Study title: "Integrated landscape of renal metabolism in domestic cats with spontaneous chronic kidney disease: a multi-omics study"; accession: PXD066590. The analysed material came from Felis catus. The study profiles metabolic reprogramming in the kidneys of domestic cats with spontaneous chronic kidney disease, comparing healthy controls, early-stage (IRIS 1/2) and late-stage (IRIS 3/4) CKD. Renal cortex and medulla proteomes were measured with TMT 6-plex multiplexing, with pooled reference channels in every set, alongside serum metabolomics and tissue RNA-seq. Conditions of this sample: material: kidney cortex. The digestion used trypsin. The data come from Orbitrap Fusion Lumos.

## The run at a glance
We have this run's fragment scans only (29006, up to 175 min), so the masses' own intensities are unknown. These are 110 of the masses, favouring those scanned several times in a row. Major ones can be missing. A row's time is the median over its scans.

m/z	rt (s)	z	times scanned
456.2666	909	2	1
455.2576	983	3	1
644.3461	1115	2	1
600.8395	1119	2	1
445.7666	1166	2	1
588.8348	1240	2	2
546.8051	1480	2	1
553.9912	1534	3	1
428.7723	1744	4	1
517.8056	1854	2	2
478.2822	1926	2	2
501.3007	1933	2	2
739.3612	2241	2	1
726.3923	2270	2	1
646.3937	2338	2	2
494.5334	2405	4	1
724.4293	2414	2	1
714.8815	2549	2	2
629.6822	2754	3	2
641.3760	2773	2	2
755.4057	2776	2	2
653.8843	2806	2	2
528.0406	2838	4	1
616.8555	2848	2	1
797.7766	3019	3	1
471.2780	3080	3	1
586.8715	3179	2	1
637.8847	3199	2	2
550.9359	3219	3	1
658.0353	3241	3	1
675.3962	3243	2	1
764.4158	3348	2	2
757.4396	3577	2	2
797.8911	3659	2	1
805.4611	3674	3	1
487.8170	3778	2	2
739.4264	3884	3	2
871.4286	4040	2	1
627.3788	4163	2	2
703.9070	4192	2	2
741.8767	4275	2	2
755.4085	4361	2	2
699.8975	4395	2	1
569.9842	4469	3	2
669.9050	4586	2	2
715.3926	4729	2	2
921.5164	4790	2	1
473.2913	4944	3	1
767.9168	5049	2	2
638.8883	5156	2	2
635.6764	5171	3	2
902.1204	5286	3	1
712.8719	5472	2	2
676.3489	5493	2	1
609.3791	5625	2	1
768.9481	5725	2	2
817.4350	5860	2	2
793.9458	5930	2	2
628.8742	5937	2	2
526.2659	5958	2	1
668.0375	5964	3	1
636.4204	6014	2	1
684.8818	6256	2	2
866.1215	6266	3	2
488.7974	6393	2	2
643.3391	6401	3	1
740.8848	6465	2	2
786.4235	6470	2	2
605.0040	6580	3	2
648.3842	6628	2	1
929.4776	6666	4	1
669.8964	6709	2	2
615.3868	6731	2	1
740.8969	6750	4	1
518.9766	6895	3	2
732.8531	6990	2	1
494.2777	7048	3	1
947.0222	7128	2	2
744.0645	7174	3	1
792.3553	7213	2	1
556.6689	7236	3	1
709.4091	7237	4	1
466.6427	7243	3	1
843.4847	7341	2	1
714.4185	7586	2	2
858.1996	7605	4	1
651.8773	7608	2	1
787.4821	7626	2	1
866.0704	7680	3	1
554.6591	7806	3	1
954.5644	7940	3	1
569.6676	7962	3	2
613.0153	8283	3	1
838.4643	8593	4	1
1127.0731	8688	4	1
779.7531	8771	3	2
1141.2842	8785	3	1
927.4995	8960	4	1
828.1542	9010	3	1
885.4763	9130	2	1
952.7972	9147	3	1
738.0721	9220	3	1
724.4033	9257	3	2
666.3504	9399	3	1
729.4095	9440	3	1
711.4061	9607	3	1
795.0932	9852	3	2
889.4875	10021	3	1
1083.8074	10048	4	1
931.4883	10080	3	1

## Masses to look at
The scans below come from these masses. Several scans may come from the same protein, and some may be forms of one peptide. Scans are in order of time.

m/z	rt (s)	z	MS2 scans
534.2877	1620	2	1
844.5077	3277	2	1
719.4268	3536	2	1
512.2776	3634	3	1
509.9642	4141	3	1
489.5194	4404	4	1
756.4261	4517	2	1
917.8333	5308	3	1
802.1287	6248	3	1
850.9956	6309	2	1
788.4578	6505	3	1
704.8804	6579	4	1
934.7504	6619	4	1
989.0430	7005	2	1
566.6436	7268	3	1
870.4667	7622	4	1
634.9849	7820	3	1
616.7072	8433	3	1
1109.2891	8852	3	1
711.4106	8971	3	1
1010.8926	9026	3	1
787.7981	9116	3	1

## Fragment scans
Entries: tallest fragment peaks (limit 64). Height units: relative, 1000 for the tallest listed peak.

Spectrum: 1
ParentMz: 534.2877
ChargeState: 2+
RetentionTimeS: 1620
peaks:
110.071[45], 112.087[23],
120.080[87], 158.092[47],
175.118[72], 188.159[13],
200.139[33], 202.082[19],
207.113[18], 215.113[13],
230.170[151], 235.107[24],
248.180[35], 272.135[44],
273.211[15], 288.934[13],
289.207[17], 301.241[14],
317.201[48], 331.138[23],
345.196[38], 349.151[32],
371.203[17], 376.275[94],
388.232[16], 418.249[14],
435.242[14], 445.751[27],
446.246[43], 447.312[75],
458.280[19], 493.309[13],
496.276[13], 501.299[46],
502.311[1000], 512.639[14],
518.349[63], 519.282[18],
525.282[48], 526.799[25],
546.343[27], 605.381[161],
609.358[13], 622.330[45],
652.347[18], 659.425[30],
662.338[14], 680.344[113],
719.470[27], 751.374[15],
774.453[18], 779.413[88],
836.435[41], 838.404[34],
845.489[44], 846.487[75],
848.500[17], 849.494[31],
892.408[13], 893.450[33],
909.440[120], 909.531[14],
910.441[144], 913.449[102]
Fragment matches: y1 at 175.118, y4 at 388.232, y6 at 622.330, y7 at 751.374, b1 at 317.201, b2 at 446.246, b4 at 680.344, b5 at 779.413, b6 at 836.435, b7 at 893.450, y1-NH3 at 158.092, y2-NH3 at 215.113, y3-NH3 at 272.135, y4-NH3 at 371.203, b4-H2O at 662.338, a1 at 289.207, a2 at 418.249, a4 at 652.347, precursor-H2O(2+) at 525.282, immonium R-NH3 at 112.087, immonium F at 120.080, cleaved tag at 230.170
Putative peptide: [+229.1629]-SESFVGGR, 99%
From: Succinate-semialdehyde dehydrogenase (ALDH5A1, A0ABI7ZDB1)

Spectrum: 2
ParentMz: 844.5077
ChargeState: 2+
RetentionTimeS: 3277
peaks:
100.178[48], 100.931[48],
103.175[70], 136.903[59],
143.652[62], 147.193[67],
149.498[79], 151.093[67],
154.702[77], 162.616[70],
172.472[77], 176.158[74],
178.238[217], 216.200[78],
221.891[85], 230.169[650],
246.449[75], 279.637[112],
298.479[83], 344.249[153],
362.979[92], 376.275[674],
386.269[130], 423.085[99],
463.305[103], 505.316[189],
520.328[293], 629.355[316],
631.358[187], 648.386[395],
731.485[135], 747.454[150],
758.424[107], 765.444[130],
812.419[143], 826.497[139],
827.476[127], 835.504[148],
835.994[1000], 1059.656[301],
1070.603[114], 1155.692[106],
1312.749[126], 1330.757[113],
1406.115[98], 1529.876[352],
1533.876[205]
Fragment matches: y1 at 376.275, y2 at 505.316, y4 at 731.485, y7 at 1059.656, b1 at 386.269, b3 at 629.355, b7 at 1070.603, b9 at 1312.749, precursor-H2O(2+) at 835.504, precursor-NH3(2+) at 835.994, cleaved tag at 230.169
Putative peptide: [+229.1629]-RQDSLQLIEK[+229.1629], 98%
From: Complement C3 (C3, A0ABI8ASK7)

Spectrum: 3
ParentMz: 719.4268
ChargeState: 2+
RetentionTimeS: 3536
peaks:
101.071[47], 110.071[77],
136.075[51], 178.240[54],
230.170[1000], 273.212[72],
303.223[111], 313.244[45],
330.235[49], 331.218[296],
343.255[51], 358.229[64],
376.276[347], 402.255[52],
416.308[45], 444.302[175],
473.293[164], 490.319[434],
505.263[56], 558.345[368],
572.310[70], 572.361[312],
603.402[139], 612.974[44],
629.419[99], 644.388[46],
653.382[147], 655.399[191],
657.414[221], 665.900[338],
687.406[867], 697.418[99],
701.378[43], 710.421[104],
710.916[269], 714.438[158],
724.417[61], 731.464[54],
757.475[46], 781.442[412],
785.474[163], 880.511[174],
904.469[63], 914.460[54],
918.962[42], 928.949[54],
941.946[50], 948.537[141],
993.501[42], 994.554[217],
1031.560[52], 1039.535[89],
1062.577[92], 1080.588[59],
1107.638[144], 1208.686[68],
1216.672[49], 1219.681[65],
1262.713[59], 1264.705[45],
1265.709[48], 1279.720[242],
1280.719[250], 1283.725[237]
Fragment matches: y1 at 376.276, y2 at 490.319, y3 at 653.382, y4 at 724.417, y5 at 781.442, y6 at 880.511, y7 at 994.554, y8 at 1107.638, b1 at 331.218, b2 at 444.302, b3 at 558.345, b4 at 657.414, b5 at 714.438, b6 at 785.474, b7 at 948.537, b8 at 1062.577, y2-NH3 at 473.293, a1 at 303.223, a2 at 416.308, a4 at 629.419, a6 at 757.475, precursor-H2O(2+) at 710.421, precursor-NH3(2+) at 710.916, immonium Y at 136.075, cleaved tag at 230.170
Putative peptide: [+229.1629]-TLNVGAYNK[+229.1629], 99%
From: Palmitoyl-protein thioesterase 1 (PPT1, A0ABI8AJ61)

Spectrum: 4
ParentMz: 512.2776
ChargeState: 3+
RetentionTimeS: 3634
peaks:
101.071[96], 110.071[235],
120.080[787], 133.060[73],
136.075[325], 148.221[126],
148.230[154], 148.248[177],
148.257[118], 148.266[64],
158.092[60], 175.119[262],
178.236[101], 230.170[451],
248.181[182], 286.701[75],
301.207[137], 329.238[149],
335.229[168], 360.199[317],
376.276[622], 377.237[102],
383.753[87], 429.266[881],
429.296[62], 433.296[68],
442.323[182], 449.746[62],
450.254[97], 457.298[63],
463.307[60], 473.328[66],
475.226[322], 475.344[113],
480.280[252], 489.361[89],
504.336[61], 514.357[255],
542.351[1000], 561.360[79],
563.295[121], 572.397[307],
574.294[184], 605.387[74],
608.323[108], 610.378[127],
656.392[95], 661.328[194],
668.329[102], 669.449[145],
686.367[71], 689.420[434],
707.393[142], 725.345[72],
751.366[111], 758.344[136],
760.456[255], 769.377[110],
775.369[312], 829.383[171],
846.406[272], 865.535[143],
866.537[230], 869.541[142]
Fragment matches: y1 at 175.119, y3 at 360.199, y4 at 475.226, y5 at 574.294, y6 at 661.328, y7 at 775.369, y8 at 846.406, b1 at 301.207, b2 at 429.266, b3 at 542.351, b4 at 689.420, b5 at 760.456, y1-NH3 at 158.092, y7-NH3 at 758.344, y8-NH3 at 829.383, a3 at 514.357, immonium Q at 101.071, immonium F at 120.080, cleaved tag at 230.170
Putative peptide: [+229.1629]-AQIFANSVDNAR, 99%
From: IF rod domain-containing protein (KRT18, A0ABI8AM73)

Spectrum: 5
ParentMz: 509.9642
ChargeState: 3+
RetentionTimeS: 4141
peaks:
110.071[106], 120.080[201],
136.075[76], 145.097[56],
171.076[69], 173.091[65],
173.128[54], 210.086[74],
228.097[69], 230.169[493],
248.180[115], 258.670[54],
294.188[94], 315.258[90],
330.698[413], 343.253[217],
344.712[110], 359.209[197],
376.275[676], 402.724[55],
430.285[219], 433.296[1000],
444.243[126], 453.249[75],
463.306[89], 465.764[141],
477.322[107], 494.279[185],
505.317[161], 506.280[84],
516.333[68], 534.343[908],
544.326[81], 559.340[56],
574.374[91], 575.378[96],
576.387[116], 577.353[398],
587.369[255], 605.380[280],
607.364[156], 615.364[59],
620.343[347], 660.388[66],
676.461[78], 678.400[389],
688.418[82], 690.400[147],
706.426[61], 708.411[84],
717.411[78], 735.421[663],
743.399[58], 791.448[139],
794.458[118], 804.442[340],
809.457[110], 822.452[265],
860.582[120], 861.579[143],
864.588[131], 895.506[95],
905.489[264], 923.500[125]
Fragment matches: y1 at 376.275, y2 at 433.296, y3 at 534.343, y4 at 605.380, y5 at 706.426, b1 at 343.253, b2 at 430.285, b3 at 577.353, b4 at 678.400, b5 at 735.421, b6 at 822.452, b7 at 923.500, y3-H2O at 516.333, y3-H2O(2+) at 258.670, y4-H2O at 587.369, y4-H2O(2+) at 294.188, y5-H2O at 688.418, y5-H2O(2+) at 344.712, b3-H2O at 559.340, b4-H2O at 660.388, b5-H2O at 717.411, b6-H2O at 804.442, b7-H2O at 905.489, a1 at 315.258, a6 at 794.458, a7 at 895.506, internal-TA-CO at 145.097, internal-TA at 173.091, immonium F at 120.080, cleaved tag at 230.169
Putative peptide: [+229.1629]-ISFTGSTATGK[+229.1629], 99%
From: Succinate-semialdehyde dehydrogenase (ALDH5A1, A0ABI7ZDB1)

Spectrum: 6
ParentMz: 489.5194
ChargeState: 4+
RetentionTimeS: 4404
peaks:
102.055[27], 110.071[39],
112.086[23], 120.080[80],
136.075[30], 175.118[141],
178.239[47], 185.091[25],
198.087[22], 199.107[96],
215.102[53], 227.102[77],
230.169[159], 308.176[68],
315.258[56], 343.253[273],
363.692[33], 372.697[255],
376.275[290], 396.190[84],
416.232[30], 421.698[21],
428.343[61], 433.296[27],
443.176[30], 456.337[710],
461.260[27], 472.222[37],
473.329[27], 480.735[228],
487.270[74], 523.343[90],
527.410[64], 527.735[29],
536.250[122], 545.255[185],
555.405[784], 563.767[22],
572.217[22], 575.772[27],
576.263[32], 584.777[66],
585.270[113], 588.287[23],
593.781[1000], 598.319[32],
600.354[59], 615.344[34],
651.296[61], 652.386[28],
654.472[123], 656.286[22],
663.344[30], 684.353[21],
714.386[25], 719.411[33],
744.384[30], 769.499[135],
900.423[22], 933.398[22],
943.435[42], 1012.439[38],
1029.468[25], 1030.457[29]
Fragment matches: y1 at 175.118, y4 at 615.344, y4(2+) at 308.176, y5 at 744.384, y5(2+) at 372.697, y7(2+) at 480.735, y8(2+) at 545.255, y9(2+) at 593.781, y9(3+) at 396.190, y10(2+) at 651.296, b1 at 343.253, b2 at 456.337, b3 at 555.405, b4 at 654.472, b5 at 769.499, y3-NH3 at 461.260, y4-NH3 at 598.319, y5-H2O(2+) at 363.692, y6-NH3(2+) at 421.698, y7-NH3 at 943.435, y7-NH3(2+) at 472.222, y8-H2O(2+) at 536.250, y9-H2O(2+) at 584.777, y9-NH3(2+) at 585.270, a1 at 315.258, a2 at 428.343, a3 at 527.410, internal-PE-CO at 199.107, internal-VD at 215.102, internal-PE at 227.102, internal-DPET at 443.176, internal-PETDE at 572.217, immonium E at 102.055, immonium H at 110.071, immonium R-NH3 at 112.086, immonium F at 120.080, cleaved tag at 230.169
Putative peptide: [+229.1629]-LLVVDPETDEHFRR, 99%
From: NHERF family PDZ scaffold protein 2 (NHERF2, A0ABI7W9G7)

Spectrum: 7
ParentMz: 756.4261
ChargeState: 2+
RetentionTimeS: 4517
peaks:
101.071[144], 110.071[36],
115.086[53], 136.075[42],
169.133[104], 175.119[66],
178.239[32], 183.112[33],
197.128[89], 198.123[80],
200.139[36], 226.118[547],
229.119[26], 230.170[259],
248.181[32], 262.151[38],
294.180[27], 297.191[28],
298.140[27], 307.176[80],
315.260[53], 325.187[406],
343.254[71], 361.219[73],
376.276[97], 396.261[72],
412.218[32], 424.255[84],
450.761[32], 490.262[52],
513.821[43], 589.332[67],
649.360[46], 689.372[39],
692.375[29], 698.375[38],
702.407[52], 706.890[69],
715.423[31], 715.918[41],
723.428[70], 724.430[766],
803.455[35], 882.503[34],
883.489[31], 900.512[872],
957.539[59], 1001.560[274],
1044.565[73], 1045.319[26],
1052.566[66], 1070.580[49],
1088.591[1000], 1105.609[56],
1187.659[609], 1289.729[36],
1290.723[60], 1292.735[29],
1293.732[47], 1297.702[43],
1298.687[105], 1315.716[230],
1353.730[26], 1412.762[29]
Fragment matches: none
Putative peptide: unassigned

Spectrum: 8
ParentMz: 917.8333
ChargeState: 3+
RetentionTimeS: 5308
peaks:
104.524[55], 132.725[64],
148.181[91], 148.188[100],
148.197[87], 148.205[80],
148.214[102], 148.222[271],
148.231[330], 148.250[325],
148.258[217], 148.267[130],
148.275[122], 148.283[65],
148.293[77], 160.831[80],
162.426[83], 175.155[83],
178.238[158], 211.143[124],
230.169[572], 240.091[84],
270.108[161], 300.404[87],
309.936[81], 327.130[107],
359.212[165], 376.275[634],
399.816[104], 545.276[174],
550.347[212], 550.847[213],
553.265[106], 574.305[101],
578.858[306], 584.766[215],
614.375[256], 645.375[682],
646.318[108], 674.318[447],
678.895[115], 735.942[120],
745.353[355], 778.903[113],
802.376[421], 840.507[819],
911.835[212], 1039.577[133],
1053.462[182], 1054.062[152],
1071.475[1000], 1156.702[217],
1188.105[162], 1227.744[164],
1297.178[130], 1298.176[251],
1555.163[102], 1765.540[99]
Fragment matches: none
Putative peptide: unknown
Part of the spectrum fits: [+229.1629]-EGEEAGPGDPLLEAGPK[+229.1629]PGDK[+229.1629], 3+, precursor 917.50. Ions: y1 at 376.275, b3 at 545.276, y4 at 645.375, b4 at 674.318, b5 at 745.353, b6 at 802.376, b9 at 1071.475, y7 at 1156.702, y8 at 1227.744

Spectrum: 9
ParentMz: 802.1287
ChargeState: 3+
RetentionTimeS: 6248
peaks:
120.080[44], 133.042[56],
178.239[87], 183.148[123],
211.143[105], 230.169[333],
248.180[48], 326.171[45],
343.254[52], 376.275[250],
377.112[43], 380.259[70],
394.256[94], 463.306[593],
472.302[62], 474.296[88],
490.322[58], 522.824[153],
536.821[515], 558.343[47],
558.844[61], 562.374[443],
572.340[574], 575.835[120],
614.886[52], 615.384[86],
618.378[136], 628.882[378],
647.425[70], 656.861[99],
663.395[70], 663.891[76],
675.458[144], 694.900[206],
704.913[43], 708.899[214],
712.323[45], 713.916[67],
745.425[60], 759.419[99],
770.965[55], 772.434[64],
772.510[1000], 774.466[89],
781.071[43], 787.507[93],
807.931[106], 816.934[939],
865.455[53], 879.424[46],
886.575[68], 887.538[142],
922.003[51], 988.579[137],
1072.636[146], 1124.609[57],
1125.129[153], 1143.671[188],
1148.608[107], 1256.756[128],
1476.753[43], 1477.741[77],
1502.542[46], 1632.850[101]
Fragment matches: y1 at 376.275, y2 at 463.306, y3 at 562.374, y4 at 675.458, y5 at 772.510, y6 at 887.538, y7 at 988.579, y8 at 1148.608, b3 at 787.507, b3(2+) at 394.256, b4 at 886.575, b5(2+) at 472.302, b6 at 1072.636, b6(2+) at 536.821, b7 at 1143.671, b7(2+) at 572.340, b8 at 1256.756, b8(2+) at 628.882, b9(2+) at 708.899, b10(2+) at 759.419, b11 at 1632.850, b11(2+) at 816.934, b12(2+) at 865.455, b13(2+) at 922.003, b11-H2O(2+) at 807.931, internal-PL-CO at 183.148, internal-PL at 211.143, internal-DPL at 326.171, internal-C[+57.0215]TD at 377.112, immonium C(cam) at 133.042, cleaved tag at 230.169
Putative peptide: [+229.1629]-AK[+229.1629]EVGEALC[+57.0215]TDPLVSK[+229.1629], 99%
From: Succinate-semialdehyde dehydrogenase (ALDH5A1, A0ABI7ZDB1)

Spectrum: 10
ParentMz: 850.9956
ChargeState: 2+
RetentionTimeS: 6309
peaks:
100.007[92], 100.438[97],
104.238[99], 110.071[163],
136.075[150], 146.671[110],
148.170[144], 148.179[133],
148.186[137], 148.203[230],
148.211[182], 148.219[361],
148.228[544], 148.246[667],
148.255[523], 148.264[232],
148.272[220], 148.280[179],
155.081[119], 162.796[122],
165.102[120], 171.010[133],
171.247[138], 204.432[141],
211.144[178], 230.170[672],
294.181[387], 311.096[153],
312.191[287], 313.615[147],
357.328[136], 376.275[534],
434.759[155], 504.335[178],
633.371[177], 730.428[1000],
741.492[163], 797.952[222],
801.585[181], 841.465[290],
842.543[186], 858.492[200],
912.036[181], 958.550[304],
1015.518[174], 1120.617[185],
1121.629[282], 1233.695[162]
Fragment matches: none
Putative peptide: unassigned

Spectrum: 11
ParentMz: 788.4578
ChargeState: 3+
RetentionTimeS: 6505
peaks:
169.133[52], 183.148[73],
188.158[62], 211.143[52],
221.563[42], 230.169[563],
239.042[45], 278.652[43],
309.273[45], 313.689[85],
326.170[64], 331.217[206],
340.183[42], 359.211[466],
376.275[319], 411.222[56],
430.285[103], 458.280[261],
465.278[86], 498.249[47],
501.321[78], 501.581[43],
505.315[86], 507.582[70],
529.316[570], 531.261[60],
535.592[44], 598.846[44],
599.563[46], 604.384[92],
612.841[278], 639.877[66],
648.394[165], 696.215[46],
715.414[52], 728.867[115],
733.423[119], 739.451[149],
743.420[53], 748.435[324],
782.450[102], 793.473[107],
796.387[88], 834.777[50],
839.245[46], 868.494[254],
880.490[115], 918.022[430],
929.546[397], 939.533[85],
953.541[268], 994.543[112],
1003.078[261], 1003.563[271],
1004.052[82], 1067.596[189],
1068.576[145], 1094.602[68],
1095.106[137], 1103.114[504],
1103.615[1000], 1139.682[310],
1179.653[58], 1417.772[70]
Fragment matches: y1 at 376.275, y2 at 505.315, y3 at 604.384, y4 at 733.423, y6 at 929.546, y6(2+) at 465.278, y8 at 1139.682, y9(2+) at 648.394, y11(2+) at 748.435, y14(2+) at 918.022, y15(2+) at 953.541, y16(2+) at 1003.078, b1 at 359.211, b2 at 458.280, b3 at 529.316, b5 at 739.451, b6 at 868.494, b7 at 939.533, b8 at 1068.576, b9(2+) at 612.841, b14(2+) at 880.490, b16(2+) at 994.543, y4-H2O at 715.414, y9-NH3(2+) at 639.877, b11-NH3 at 1417.772, a1 at 331.217, a2 at 430.285, a3 at 501.321, precursor-H2O(3+) at 782.450, internal-PL-CO at 183.148, internal-PL at 211.143, internal-PVE at 326.170, internal-PLE at 340.183, internal-APLE at 411.222, cleaved tag at 230.169
Putative peptide: [+229.1629]-EVAPLEAERPLPVEVEK[+229.1629], 99%
From: PWWP domain-containing protein (HDGF, A0ABI7X3L9)

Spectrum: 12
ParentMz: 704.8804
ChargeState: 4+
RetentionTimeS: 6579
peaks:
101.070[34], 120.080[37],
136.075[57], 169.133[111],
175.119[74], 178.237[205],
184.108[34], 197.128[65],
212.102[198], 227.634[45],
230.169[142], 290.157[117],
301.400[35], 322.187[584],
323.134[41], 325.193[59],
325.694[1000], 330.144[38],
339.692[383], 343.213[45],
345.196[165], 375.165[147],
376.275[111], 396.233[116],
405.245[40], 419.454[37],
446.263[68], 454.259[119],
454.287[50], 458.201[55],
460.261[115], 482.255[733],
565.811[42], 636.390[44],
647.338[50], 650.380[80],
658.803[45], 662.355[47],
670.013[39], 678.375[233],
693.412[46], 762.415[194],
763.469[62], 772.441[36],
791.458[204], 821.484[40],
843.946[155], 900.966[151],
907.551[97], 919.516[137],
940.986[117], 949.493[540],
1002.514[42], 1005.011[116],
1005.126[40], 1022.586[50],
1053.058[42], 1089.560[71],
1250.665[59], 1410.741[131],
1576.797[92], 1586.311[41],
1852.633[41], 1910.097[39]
Fragment matches: y1 at 175.119, y2 at 322.187, y5 at 907.551, y6 at 1022.586, y9(2+) at 662.355, y10 at 1410.741, y11(2+) at 762.415, y12(2+) at 843.946, y13(2+) at 900.966, y14(2+) at 949.493, b1 at 345.196, b2 at 482.255, b3(2+) at 290.157, b4 at 678.375, b4(2+) at 339.692, b5 at 791.458, b5(2+) at 396.233, b6 at 919.516, b6(2+) at 460.261, b8(2+) at 565.811, b9(2+) at 647.338, y14-NH3(2+) at 940.986, y15-NH3(2+) at 1005.011, a2 at 454.259, a4 at 650.380, a5 at 763.469, internal-PV-CO at 169.133, internal-PN-CO at 184.108, internal-PV at 197.128, internal-PN at 212.102, internal-PNY at 375.165, immonium Q at 101.070, immonium F at 120.080, immonium Y at 136.075, cleaved tag at 230.169
Putative peptide: [+229.1629]-DHPVIQPNYLSTEADIK[+229.1629]DFR, 99%
From: Choline dehydrogenase (CHDH, A0ABI7ZAN6)

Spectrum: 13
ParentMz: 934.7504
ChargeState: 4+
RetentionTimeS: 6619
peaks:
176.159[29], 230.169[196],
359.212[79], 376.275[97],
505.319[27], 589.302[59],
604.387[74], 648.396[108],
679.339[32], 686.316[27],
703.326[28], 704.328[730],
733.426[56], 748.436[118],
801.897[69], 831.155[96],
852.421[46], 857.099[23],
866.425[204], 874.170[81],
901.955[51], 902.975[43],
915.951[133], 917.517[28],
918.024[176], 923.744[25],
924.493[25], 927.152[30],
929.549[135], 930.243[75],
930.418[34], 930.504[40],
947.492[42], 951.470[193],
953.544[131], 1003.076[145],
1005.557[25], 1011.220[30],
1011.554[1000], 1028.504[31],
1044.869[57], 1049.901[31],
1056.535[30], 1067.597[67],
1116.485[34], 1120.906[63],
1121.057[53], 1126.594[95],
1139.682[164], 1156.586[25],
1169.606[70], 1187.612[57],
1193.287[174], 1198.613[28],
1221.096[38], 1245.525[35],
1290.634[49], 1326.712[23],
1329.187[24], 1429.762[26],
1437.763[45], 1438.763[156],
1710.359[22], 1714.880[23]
Relative to scan 11, this peptide measures about 1372.62 Da heavier. The peaks in common include that scan's y4, y6, y8, y9(2+), y11(2+), y14(2+), y15(2+) and y16(2+).
Fragment matches: y1 at 376.275, y2 at 505.319, y3 at 604.387, y4 at 733.426, y6 at 929.549, y8 at 1139.682, y9(2+) at 648.396, y11(2+) at 748.436, y14(2+) at 918.024, y15(2+) at 953.544, y16(2+) at 1003.076, y17(2+) at 1067.597, y18(3+) at 831.155, y19(3+) at 874.170, y23(3+) at 1011.554, y24(3+) at 1049.901, y26(3+) at 1126.594, b1 at 359.212, b3 at 589.302, b4 at 704.328, b6 at 930.418, b8 at 1116.485, b9 at 1245.525, b10(2+) at 801.897, b11(2+) at 866.425, b12(2+) at 915.951, b13(2+) at 951.470, b15(2+) at 1056.535, b16(2+) at 1121.057, b17(2+) at 1156.586, b18(2+) at 1221.096, b24(3+) at 1044.869, b26(3+) at 1120.906, b4-H2O at 686.316, b19-NH3(2+) at 1290.634, precursor-H2O(4+) at 930.243, cleaved tag at 230.169
Putative peptide: [+229.1629]-ETEDPEGEEK[+229.1629]EVAPLEAERPLPVEVEK[+229.1629], 99%
From: PWWP domain-containing protein (HDGF, A0ABI7X3L9)

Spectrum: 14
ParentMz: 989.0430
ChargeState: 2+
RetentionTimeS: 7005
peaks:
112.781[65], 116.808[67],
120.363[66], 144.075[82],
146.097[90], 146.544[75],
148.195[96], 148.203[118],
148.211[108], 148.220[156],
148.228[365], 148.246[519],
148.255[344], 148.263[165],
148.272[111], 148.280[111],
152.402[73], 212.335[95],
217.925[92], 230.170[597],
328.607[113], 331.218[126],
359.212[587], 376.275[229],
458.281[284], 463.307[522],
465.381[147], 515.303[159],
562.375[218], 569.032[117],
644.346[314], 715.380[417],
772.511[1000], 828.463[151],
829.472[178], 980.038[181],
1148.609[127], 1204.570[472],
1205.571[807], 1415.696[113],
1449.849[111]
Fragment matches: y1 at 376.275, y2 at 463.307, y3 at 562.375, y5 at 772.511, y8 at 1148.609, b1 at 359.212, b2 at 458.281, b3 at 515.303, b4 at 644.346, b5 at 715.380, b6 at 828.463, b9 at 1204.570, a1 at 331.218, cleaved tag at 230.170, b6 13C at 829.472, b9 13C at 1205.571
Putative peptide: [+229.1629]-EVGEALC[+57.0215]TDPLVSK[+229.1629] picked at isotope +1, 99%
From: Succinate-semialdehyde dehydrogenase (ALDH5A1, A0ABI7ZDB1)

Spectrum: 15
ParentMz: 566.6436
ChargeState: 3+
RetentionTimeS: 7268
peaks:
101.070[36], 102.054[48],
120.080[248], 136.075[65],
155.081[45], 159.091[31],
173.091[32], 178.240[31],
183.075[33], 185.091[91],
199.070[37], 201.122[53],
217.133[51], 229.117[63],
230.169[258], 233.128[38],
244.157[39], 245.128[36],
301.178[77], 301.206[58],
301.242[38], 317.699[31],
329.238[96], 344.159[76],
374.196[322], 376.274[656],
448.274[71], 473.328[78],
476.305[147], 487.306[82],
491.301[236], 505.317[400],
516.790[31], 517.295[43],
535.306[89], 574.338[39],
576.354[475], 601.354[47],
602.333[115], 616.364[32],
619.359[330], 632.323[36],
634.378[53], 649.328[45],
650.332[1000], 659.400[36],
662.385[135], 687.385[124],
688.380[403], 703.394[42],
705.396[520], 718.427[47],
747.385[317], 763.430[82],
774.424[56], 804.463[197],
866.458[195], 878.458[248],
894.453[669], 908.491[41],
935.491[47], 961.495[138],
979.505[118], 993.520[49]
Fragment matches: y1 at 376.274, y2 at 505.317, y3 at 576.354, y4 at 705.396, y5 at 804.463, b1 at 301.206, b2 at 448.274, b3 at 535.306, b4 at 650.332, b5 at 747.385, b6 at 894.453, b7 at 993.520, y2-H2O at 487.306, y2-H2O(2+) at 244.157, y4-H2O at 687.385, b3-H2O at 517.295, b4-H2O at 632.323, a6 at 866.458, internal-VE-CO at 201.122, internal-PF-CO at 217.133, internal-VE at 229.117, internal-PF at 245.128, immonium E at 102.054, immonium F at 120.080, cleaved tag at 230.169
Putative peptide: [+229.1629]-AFSDPFVEAEK[+229.1629], 99%
From: Heat shock 70 kDa protein 4 (HSPA4, A0ABI7ZTF3)

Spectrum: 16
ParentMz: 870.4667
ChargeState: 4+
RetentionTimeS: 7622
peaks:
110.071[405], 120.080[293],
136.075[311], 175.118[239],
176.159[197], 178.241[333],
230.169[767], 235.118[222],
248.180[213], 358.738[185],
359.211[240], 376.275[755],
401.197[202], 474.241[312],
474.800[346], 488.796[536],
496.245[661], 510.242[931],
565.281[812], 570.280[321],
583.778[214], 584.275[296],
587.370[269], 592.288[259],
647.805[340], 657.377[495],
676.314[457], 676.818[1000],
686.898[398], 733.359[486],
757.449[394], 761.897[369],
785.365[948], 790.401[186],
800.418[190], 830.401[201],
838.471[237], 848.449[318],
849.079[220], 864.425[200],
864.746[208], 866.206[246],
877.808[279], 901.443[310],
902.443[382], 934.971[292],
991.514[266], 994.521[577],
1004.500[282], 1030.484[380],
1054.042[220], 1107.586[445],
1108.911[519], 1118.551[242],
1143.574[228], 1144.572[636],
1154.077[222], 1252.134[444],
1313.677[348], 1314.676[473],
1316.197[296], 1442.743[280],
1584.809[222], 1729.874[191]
Fragment matches: y1 at 376.275, y5 at 848.449, y10(2+) at 761.897, y14(2+) at 1004.500, y15(2+) at 1054.042, y16(2+) at 1118.551, y17(2+) at 1154.077, y19(2+) at 1252.134, b1 at 359.211, b2(2+) at 358.738, b4(2+) at 488.796, b8(2+) at 686.898, b18(2+) at 1316.197, b18(3+) at 877.808, precursor-NH3(4+) at 866.206, immonium F at 120.080, immonium Y at 136.075, cleaved tag at 230.169
Putative peptide: [+229.1629]-EK[+229.1629]PYPVAEVEQLDRLEEFPNTC[+57.0215]K[+229.1629], 90%
From: Lon protease homolog 2, peroxisomal (LONP2, A0ABI7W5S6)

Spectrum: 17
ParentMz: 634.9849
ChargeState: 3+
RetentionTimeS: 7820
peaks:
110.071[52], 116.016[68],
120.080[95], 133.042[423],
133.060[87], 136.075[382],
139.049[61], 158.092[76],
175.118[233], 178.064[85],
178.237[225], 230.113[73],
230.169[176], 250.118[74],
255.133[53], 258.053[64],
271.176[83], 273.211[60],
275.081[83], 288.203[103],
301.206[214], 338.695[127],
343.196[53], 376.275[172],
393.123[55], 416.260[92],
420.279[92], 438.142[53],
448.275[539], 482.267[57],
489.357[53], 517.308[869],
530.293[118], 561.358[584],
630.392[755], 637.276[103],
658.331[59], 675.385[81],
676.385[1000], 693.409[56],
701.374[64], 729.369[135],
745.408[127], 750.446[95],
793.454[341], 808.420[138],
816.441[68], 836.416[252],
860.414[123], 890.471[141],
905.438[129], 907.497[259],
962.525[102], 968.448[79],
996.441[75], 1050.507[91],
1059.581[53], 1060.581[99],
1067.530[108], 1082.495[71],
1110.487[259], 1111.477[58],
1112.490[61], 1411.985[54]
Fragment matches: y1 at 175.118, y2 at 288.203, y3 at 416.260, y4 at 517.308, y5 at 630.392, y6 at 793.454, y7 at 907.497, y8 at 1067.530, b1 at 301.206, b2 at 448.275, b3 at 561.358, b4 at 676.385, b5 at 836.416, b6 at 996.441, b7 at 1110.487, y1-NH3 at 158.092, y2-NH3 at 271.176, y7-NH3 at 890.471, y8-NH3 at 1050.507, a1 at 273.211, a2 at 420.279, a5 at 808.420, a6 at 968.448, a7 at 1082.495, internal-TQ at 230.113, internal-C[+57.0215]N at 275.081, internal-ITQ at 343.196, internal-C[+57.0215]NY at 438.142, immonium F at 120.080, immonium C(cam) at 133.042, immonium Y at 136.075, cleaved tag at 230.169
Putative peptide: [+229.1629]-AFLDC[+57.0215]C[+57.0215]NYITQLR, 99%
From: Complement C3 (C3, A0ABI8ASK7)

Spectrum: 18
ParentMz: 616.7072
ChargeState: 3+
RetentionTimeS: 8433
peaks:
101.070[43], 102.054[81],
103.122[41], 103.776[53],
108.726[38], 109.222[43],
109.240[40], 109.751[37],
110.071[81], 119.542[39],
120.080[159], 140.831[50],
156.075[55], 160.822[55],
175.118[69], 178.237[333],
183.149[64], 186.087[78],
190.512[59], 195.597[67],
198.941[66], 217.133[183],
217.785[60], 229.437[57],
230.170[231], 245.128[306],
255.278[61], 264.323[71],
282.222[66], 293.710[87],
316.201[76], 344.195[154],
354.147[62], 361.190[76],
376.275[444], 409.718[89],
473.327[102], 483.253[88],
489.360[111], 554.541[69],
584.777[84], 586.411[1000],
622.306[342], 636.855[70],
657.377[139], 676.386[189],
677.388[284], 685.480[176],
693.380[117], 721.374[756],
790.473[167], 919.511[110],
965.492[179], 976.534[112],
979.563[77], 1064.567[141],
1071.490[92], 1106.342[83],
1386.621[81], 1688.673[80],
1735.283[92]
Fragment matches: y1 at 376.275, y2 at 489.360, y3 at 586.411, y3(2+) at 293.710, y4 at 685.480, b4 at 622.306, b5 at 721.374, b7 at 965.492, b8 at 1064.567, b5-CH4SO at 657.377, a5 at 693.380, internal-PF-CO at 217.133, internal-PF at 245.128, internal-VPF at 344.195, immonium F at 120.080, cleaved tag at 230.170
Putative peptide: [+229.1629]-SSM[+15.9949]AVPFVVVPLK[+229.1629], 99%
From: Complement C3 (C3, A0ABI8ASK7)

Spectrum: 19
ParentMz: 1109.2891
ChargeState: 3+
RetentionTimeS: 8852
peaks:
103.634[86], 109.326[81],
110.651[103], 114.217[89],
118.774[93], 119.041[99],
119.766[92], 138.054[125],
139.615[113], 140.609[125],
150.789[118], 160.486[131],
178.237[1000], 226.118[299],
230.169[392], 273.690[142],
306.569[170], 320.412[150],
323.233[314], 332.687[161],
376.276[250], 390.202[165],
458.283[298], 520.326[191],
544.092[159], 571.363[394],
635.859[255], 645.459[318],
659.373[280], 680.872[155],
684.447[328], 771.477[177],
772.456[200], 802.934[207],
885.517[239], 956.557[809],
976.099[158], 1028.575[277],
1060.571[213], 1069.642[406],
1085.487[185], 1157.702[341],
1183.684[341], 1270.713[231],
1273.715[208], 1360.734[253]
Fragment matches: y1 at 376.276, y3 at 645.459, y3(2+) at 323.233, y10 at 1273.715, y11 at 1360.734, y11(2+) at 680.872, y13(2+) at 802.934, y17(2+) at 1028.575, b2 at 458.283, b3 at 571.363, b4 at 684.447, b5 at 771.477, b7 at 885.517, b8 at 956.557, b9 at 1069.642, b10 at 1183.684, b11 at 1270.713, internal-PQ at 226.118, cleaved tag at 230.169
Putative peptide: [+229.1629]-EVILSGGAINSPQLLMLSGVGNADDLRK[+229.1629], 99%
From: Choline dehydrogenase (CHDH, A0ABI7ZAN6)

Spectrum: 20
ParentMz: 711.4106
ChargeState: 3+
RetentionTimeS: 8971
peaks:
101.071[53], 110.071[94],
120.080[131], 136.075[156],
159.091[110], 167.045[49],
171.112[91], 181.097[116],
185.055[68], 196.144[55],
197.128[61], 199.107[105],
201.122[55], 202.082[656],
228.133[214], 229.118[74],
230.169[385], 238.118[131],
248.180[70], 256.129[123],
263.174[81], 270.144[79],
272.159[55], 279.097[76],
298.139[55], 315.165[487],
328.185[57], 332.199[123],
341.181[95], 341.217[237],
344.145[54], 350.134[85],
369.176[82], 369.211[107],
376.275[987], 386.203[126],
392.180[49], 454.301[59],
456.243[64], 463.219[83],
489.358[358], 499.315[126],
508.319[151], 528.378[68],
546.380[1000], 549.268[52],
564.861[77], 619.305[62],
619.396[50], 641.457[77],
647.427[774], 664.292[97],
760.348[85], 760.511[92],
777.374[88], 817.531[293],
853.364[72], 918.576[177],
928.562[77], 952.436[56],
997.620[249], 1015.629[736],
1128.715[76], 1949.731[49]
Fragment matches: y1 at 376.275, y2 at 489.358, y3 at 546.380, y4 at 647.427, y5 at 760.511, y6 at 817.531, y7 at 918.576, y8 at 1015.629, y8(2+) at 508.319, y9 at 1128.715, y9(2+) at 564.861, b2 at 202.082, b3 at 315.165, b4 at 386.203, b5 at 549.268, b6 at 664.292, b7 at 777.374, y8-H2O at 997.620, y8-H2O(2+) at 499.315, b2-NH3 at 185.055, b3-NH3 at 298.139, b4-NH3 at 369.176, b7-NH3 at 760.348, internal-GL at 171.112, internal-PT-H2O at 181.097, internal-PT at 199.107, internal-DI-CO at 201.122, internal-NL at 228.133, internal-DI at 229.118, internal-PTG-H2O at 238.118, internal-PTG at 256.129, internal-TGL at 272.159, internal-YD at 279.097, internal-DIV at 328.185, internal-IVQ at 341.217, internal-AYD at 350.134, internal-LPTG at 369.211, internal-YDI at 392.180, internal-IVQL at 454.301, internal-DIVQ at 456.243, internal-LAYD at 463.219, immonium Q at 101.071, immonium Y at 136.075, cleaved tag at 230.169
Putative peptide: SNLAYDIVQLPTGLTGIK[+229.1629], 99%
From: Heat shock 70 kDa protein 4 (HSPA4, A0ABI7ZTF3)

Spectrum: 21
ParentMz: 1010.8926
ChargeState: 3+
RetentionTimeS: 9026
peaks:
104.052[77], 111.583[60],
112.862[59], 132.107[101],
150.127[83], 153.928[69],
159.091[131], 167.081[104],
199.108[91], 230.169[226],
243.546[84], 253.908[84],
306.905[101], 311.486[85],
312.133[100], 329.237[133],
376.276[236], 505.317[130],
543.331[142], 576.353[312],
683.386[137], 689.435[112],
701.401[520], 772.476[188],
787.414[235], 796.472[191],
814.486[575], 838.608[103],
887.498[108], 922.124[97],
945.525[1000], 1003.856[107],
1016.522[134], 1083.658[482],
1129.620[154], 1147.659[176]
Fragment matches: y1 at 376.276, y2 at 505.317, y3 at 576.353, y4 at 689.435, y8 at 1147.659, b1 at 329.237, b3 at 543.331, b5 at 701.401, b6 at 814.486, b7 at 945.525, b9 at 1129.620, y5-CH4SO at 772.476, y8-CH4SO at 1083.658, b5-H2O at 683.386, b6-H2O at 796.472, internal-PT at 199.108, immonium M at 104.052, cleaved tag at 230.169
Putative peptide: [+229.1629]-VVDASIMPSVVSGNLNAPTIM[+15.9949]IAEK[+229.1629], 90%
From: Choline dehydrogenase (CHDH, A0ABI7ZAN6)

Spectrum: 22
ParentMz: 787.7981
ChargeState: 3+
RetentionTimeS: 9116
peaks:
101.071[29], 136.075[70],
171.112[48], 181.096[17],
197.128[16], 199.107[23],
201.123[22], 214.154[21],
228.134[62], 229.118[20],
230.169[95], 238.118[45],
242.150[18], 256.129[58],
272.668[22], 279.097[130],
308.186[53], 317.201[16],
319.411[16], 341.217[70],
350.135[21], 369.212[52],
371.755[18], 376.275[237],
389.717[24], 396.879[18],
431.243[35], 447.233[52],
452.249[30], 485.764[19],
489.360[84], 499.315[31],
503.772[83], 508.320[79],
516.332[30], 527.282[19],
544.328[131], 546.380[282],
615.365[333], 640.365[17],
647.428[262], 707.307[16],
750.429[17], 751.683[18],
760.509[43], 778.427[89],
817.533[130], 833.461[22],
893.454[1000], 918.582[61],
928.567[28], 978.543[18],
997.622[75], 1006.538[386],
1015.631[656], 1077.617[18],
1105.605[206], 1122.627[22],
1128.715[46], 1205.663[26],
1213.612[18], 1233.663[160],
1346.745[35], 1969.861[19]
Against scan 20, the neutral mass is about 229.16 Da heavier. The peaks in common include scan 20's y3, y4, y5, y6, y7, y8, y8(2+) and y9. Moved by the same mass: scan 20's b2 to 431.243, b3 to 544.328, b4 to 615.365, b5 to 778.427, b6 to 893.454.
Fragment matches: y1 at 376.275, y2 at 489.360, y3 at 546.380, y4 at 647.428, y5 at 760.509, y6 at 817.533, y7 at 918.582, y8 at 1015.631, y8(2+) at 508.320, y9 at 1128.715, b1 at 317.201, b2 at 431.243, b3 at 544.328, b4 at 615.365, b5 at 778.427, b6 at 893.454, b7 at 1006.538, b8 at 1105.605, b9 at 1233.663, b10 at 1346.745, y5-H2O(2+) at 371.755, y8-H2O at 997.622, y8-H2O(2+) at 499.315, a3 at 516.332, a5 at 750.429, a7 at 978.543, a8 at 1077.617, a9 at 1205.663, internal-GL at 171.112, internal-PT-H2O at 181.096, internal-PT at 199.107, internal-DI-CO at 201.123, internal-QL-CO at 214.154, internal-NL at 228.134, internal-DI at 229.118, internal-PTG-H2O at 238.118, internal-QL at 242.150, internal-PTG at 256.129, internal-YD at 279.097, internal-IVQ at 341.217, internal-AYD at 350.135, internal-LPTG at 369.212, internal-PTGLTG at 527.282, immonium Q at 101.071, immonium Y at 136.075, cleaved tag at 230.169
Putative peptide: [+229.1629]-SNLAYDIVQLPTGLTGIK[+229.1629], 99%
From: Heat shock 70 kDa protein 4 (HSPA4, A0ABI7ZTF3)

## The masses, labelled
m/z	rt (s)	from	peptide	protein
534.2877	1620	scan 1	[+229.1629]-SESFVGGR	ALDH5A1
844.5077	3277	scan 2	[+229.1629]-RQDSLQLIEK[+229.1629]	Complement C3 (A0ABI8ASK7)
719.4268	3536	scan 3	[+229.1629]-TLNVGAYNK[+229.1629]	PPT1
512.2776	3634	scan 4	[+229.1629]-AQIFANSVDNAR	KRT18
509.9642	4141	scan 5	[+229.1629]-ISFTGSTATGK[+229.1629]	ALDH5A1
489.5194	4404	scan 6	[+229.1629]-LLVVDPETDEHFRR	NHERF2
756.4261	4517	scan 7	unknown	-
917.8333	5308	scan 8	unknown	-
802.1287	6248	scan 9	[+229.1629]-AK[+229.1629]EVGEALC[+57.0215]TDPLVSK[+229.1629]	ALDH5A1
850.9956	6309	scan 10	unknown	-
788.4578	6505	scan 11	[+229.1629]-EVAPLEAERPLPVEVEK[+229.1629]	HDGF
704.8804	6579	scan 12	[+229.1629]-DHPVIQPNYLSTEADIK[+229.1629]DFR	CHDH
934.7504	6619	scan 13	[+229.1629]-ETEDPEGEEK[+229.1629]EVAPLEAERPLPVEVEK[+229.1629]	HDGF
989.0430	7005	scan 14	[+229.1629]-EVGEALC[+57.0215]TDPLVSK[+229.1629] picked at isotope +1	ALDH5A1
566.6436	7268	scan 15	[+229.1629]-AFSDPFVEAEK[+229.1629]	HSPA4
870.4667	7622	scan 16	[+229.1629]-EK[+229.1629]PYPVAEVEQLDRLEEFPNTC[+57.0215]K[+229.1629]	LONP2
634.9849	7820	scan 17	[+229.1629]-AFLDC[+57.0215]C[+57.0215]NYITQLR	Complement C3 (A0ABI8ASK7)
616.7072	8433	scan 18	[+229.1629]-SSM[+15.9949]AVPFVVVPLK[+229.1629]	Complement C3 (A0ABI8ASK7)
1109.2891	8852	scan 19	[+229.1629]-EVILSGGAINSPQLLMLSGVGNADDLRK[+229.1629]	CHDH
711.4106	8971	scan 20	SNLAYDIVQLPTGLTGIK[+229.1629]	HSPA4
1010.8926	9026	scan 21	[+229.1629]-VVDASIMPSVVSGNLNAPTIM[+15.9949]IAEK[+229.1629]	CHDH
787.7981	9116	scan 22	[+229.1629]-SNLAYDIVQLPTGLTGIK[+229.1629]	HSPA4

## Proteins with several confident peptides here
- Scans 1, 5, 9 and 14: 4 peptides of Succinate-semialdehyde dehydrogenase (ALDH5A1, A0ABI7ZDB1). These scans cover residues 49-56 and 252-278 of its 523 residues.
- Scans 2, 17 and 18: 3 peptides of Complement C3 (C3, A0ABI8ASK7). These scans cover residues 724-736, 893-905 and 1043-1052 of its 1741 residues.
- Scans 11 and 13: 2 peptides of PWWP domain-containing protein (HDGF, A0ABI7X3L9). These scans cover residues 171-197 of its 239 residues.
- Scans 12, 19 and 21: 3 peptides of Choline dehydrogenase (CHDH, A0ABI7ZAN6). These scans cover residues 321-348, 474-493 and 572-596 of its 624 residues.
- Scans 15, 20 and 22: 2 peptides of Heat shock 70 kDa protein 4 (HSPA4, A0ABI7ZTF3). These scans cover residues 74-102 of its 858 residues.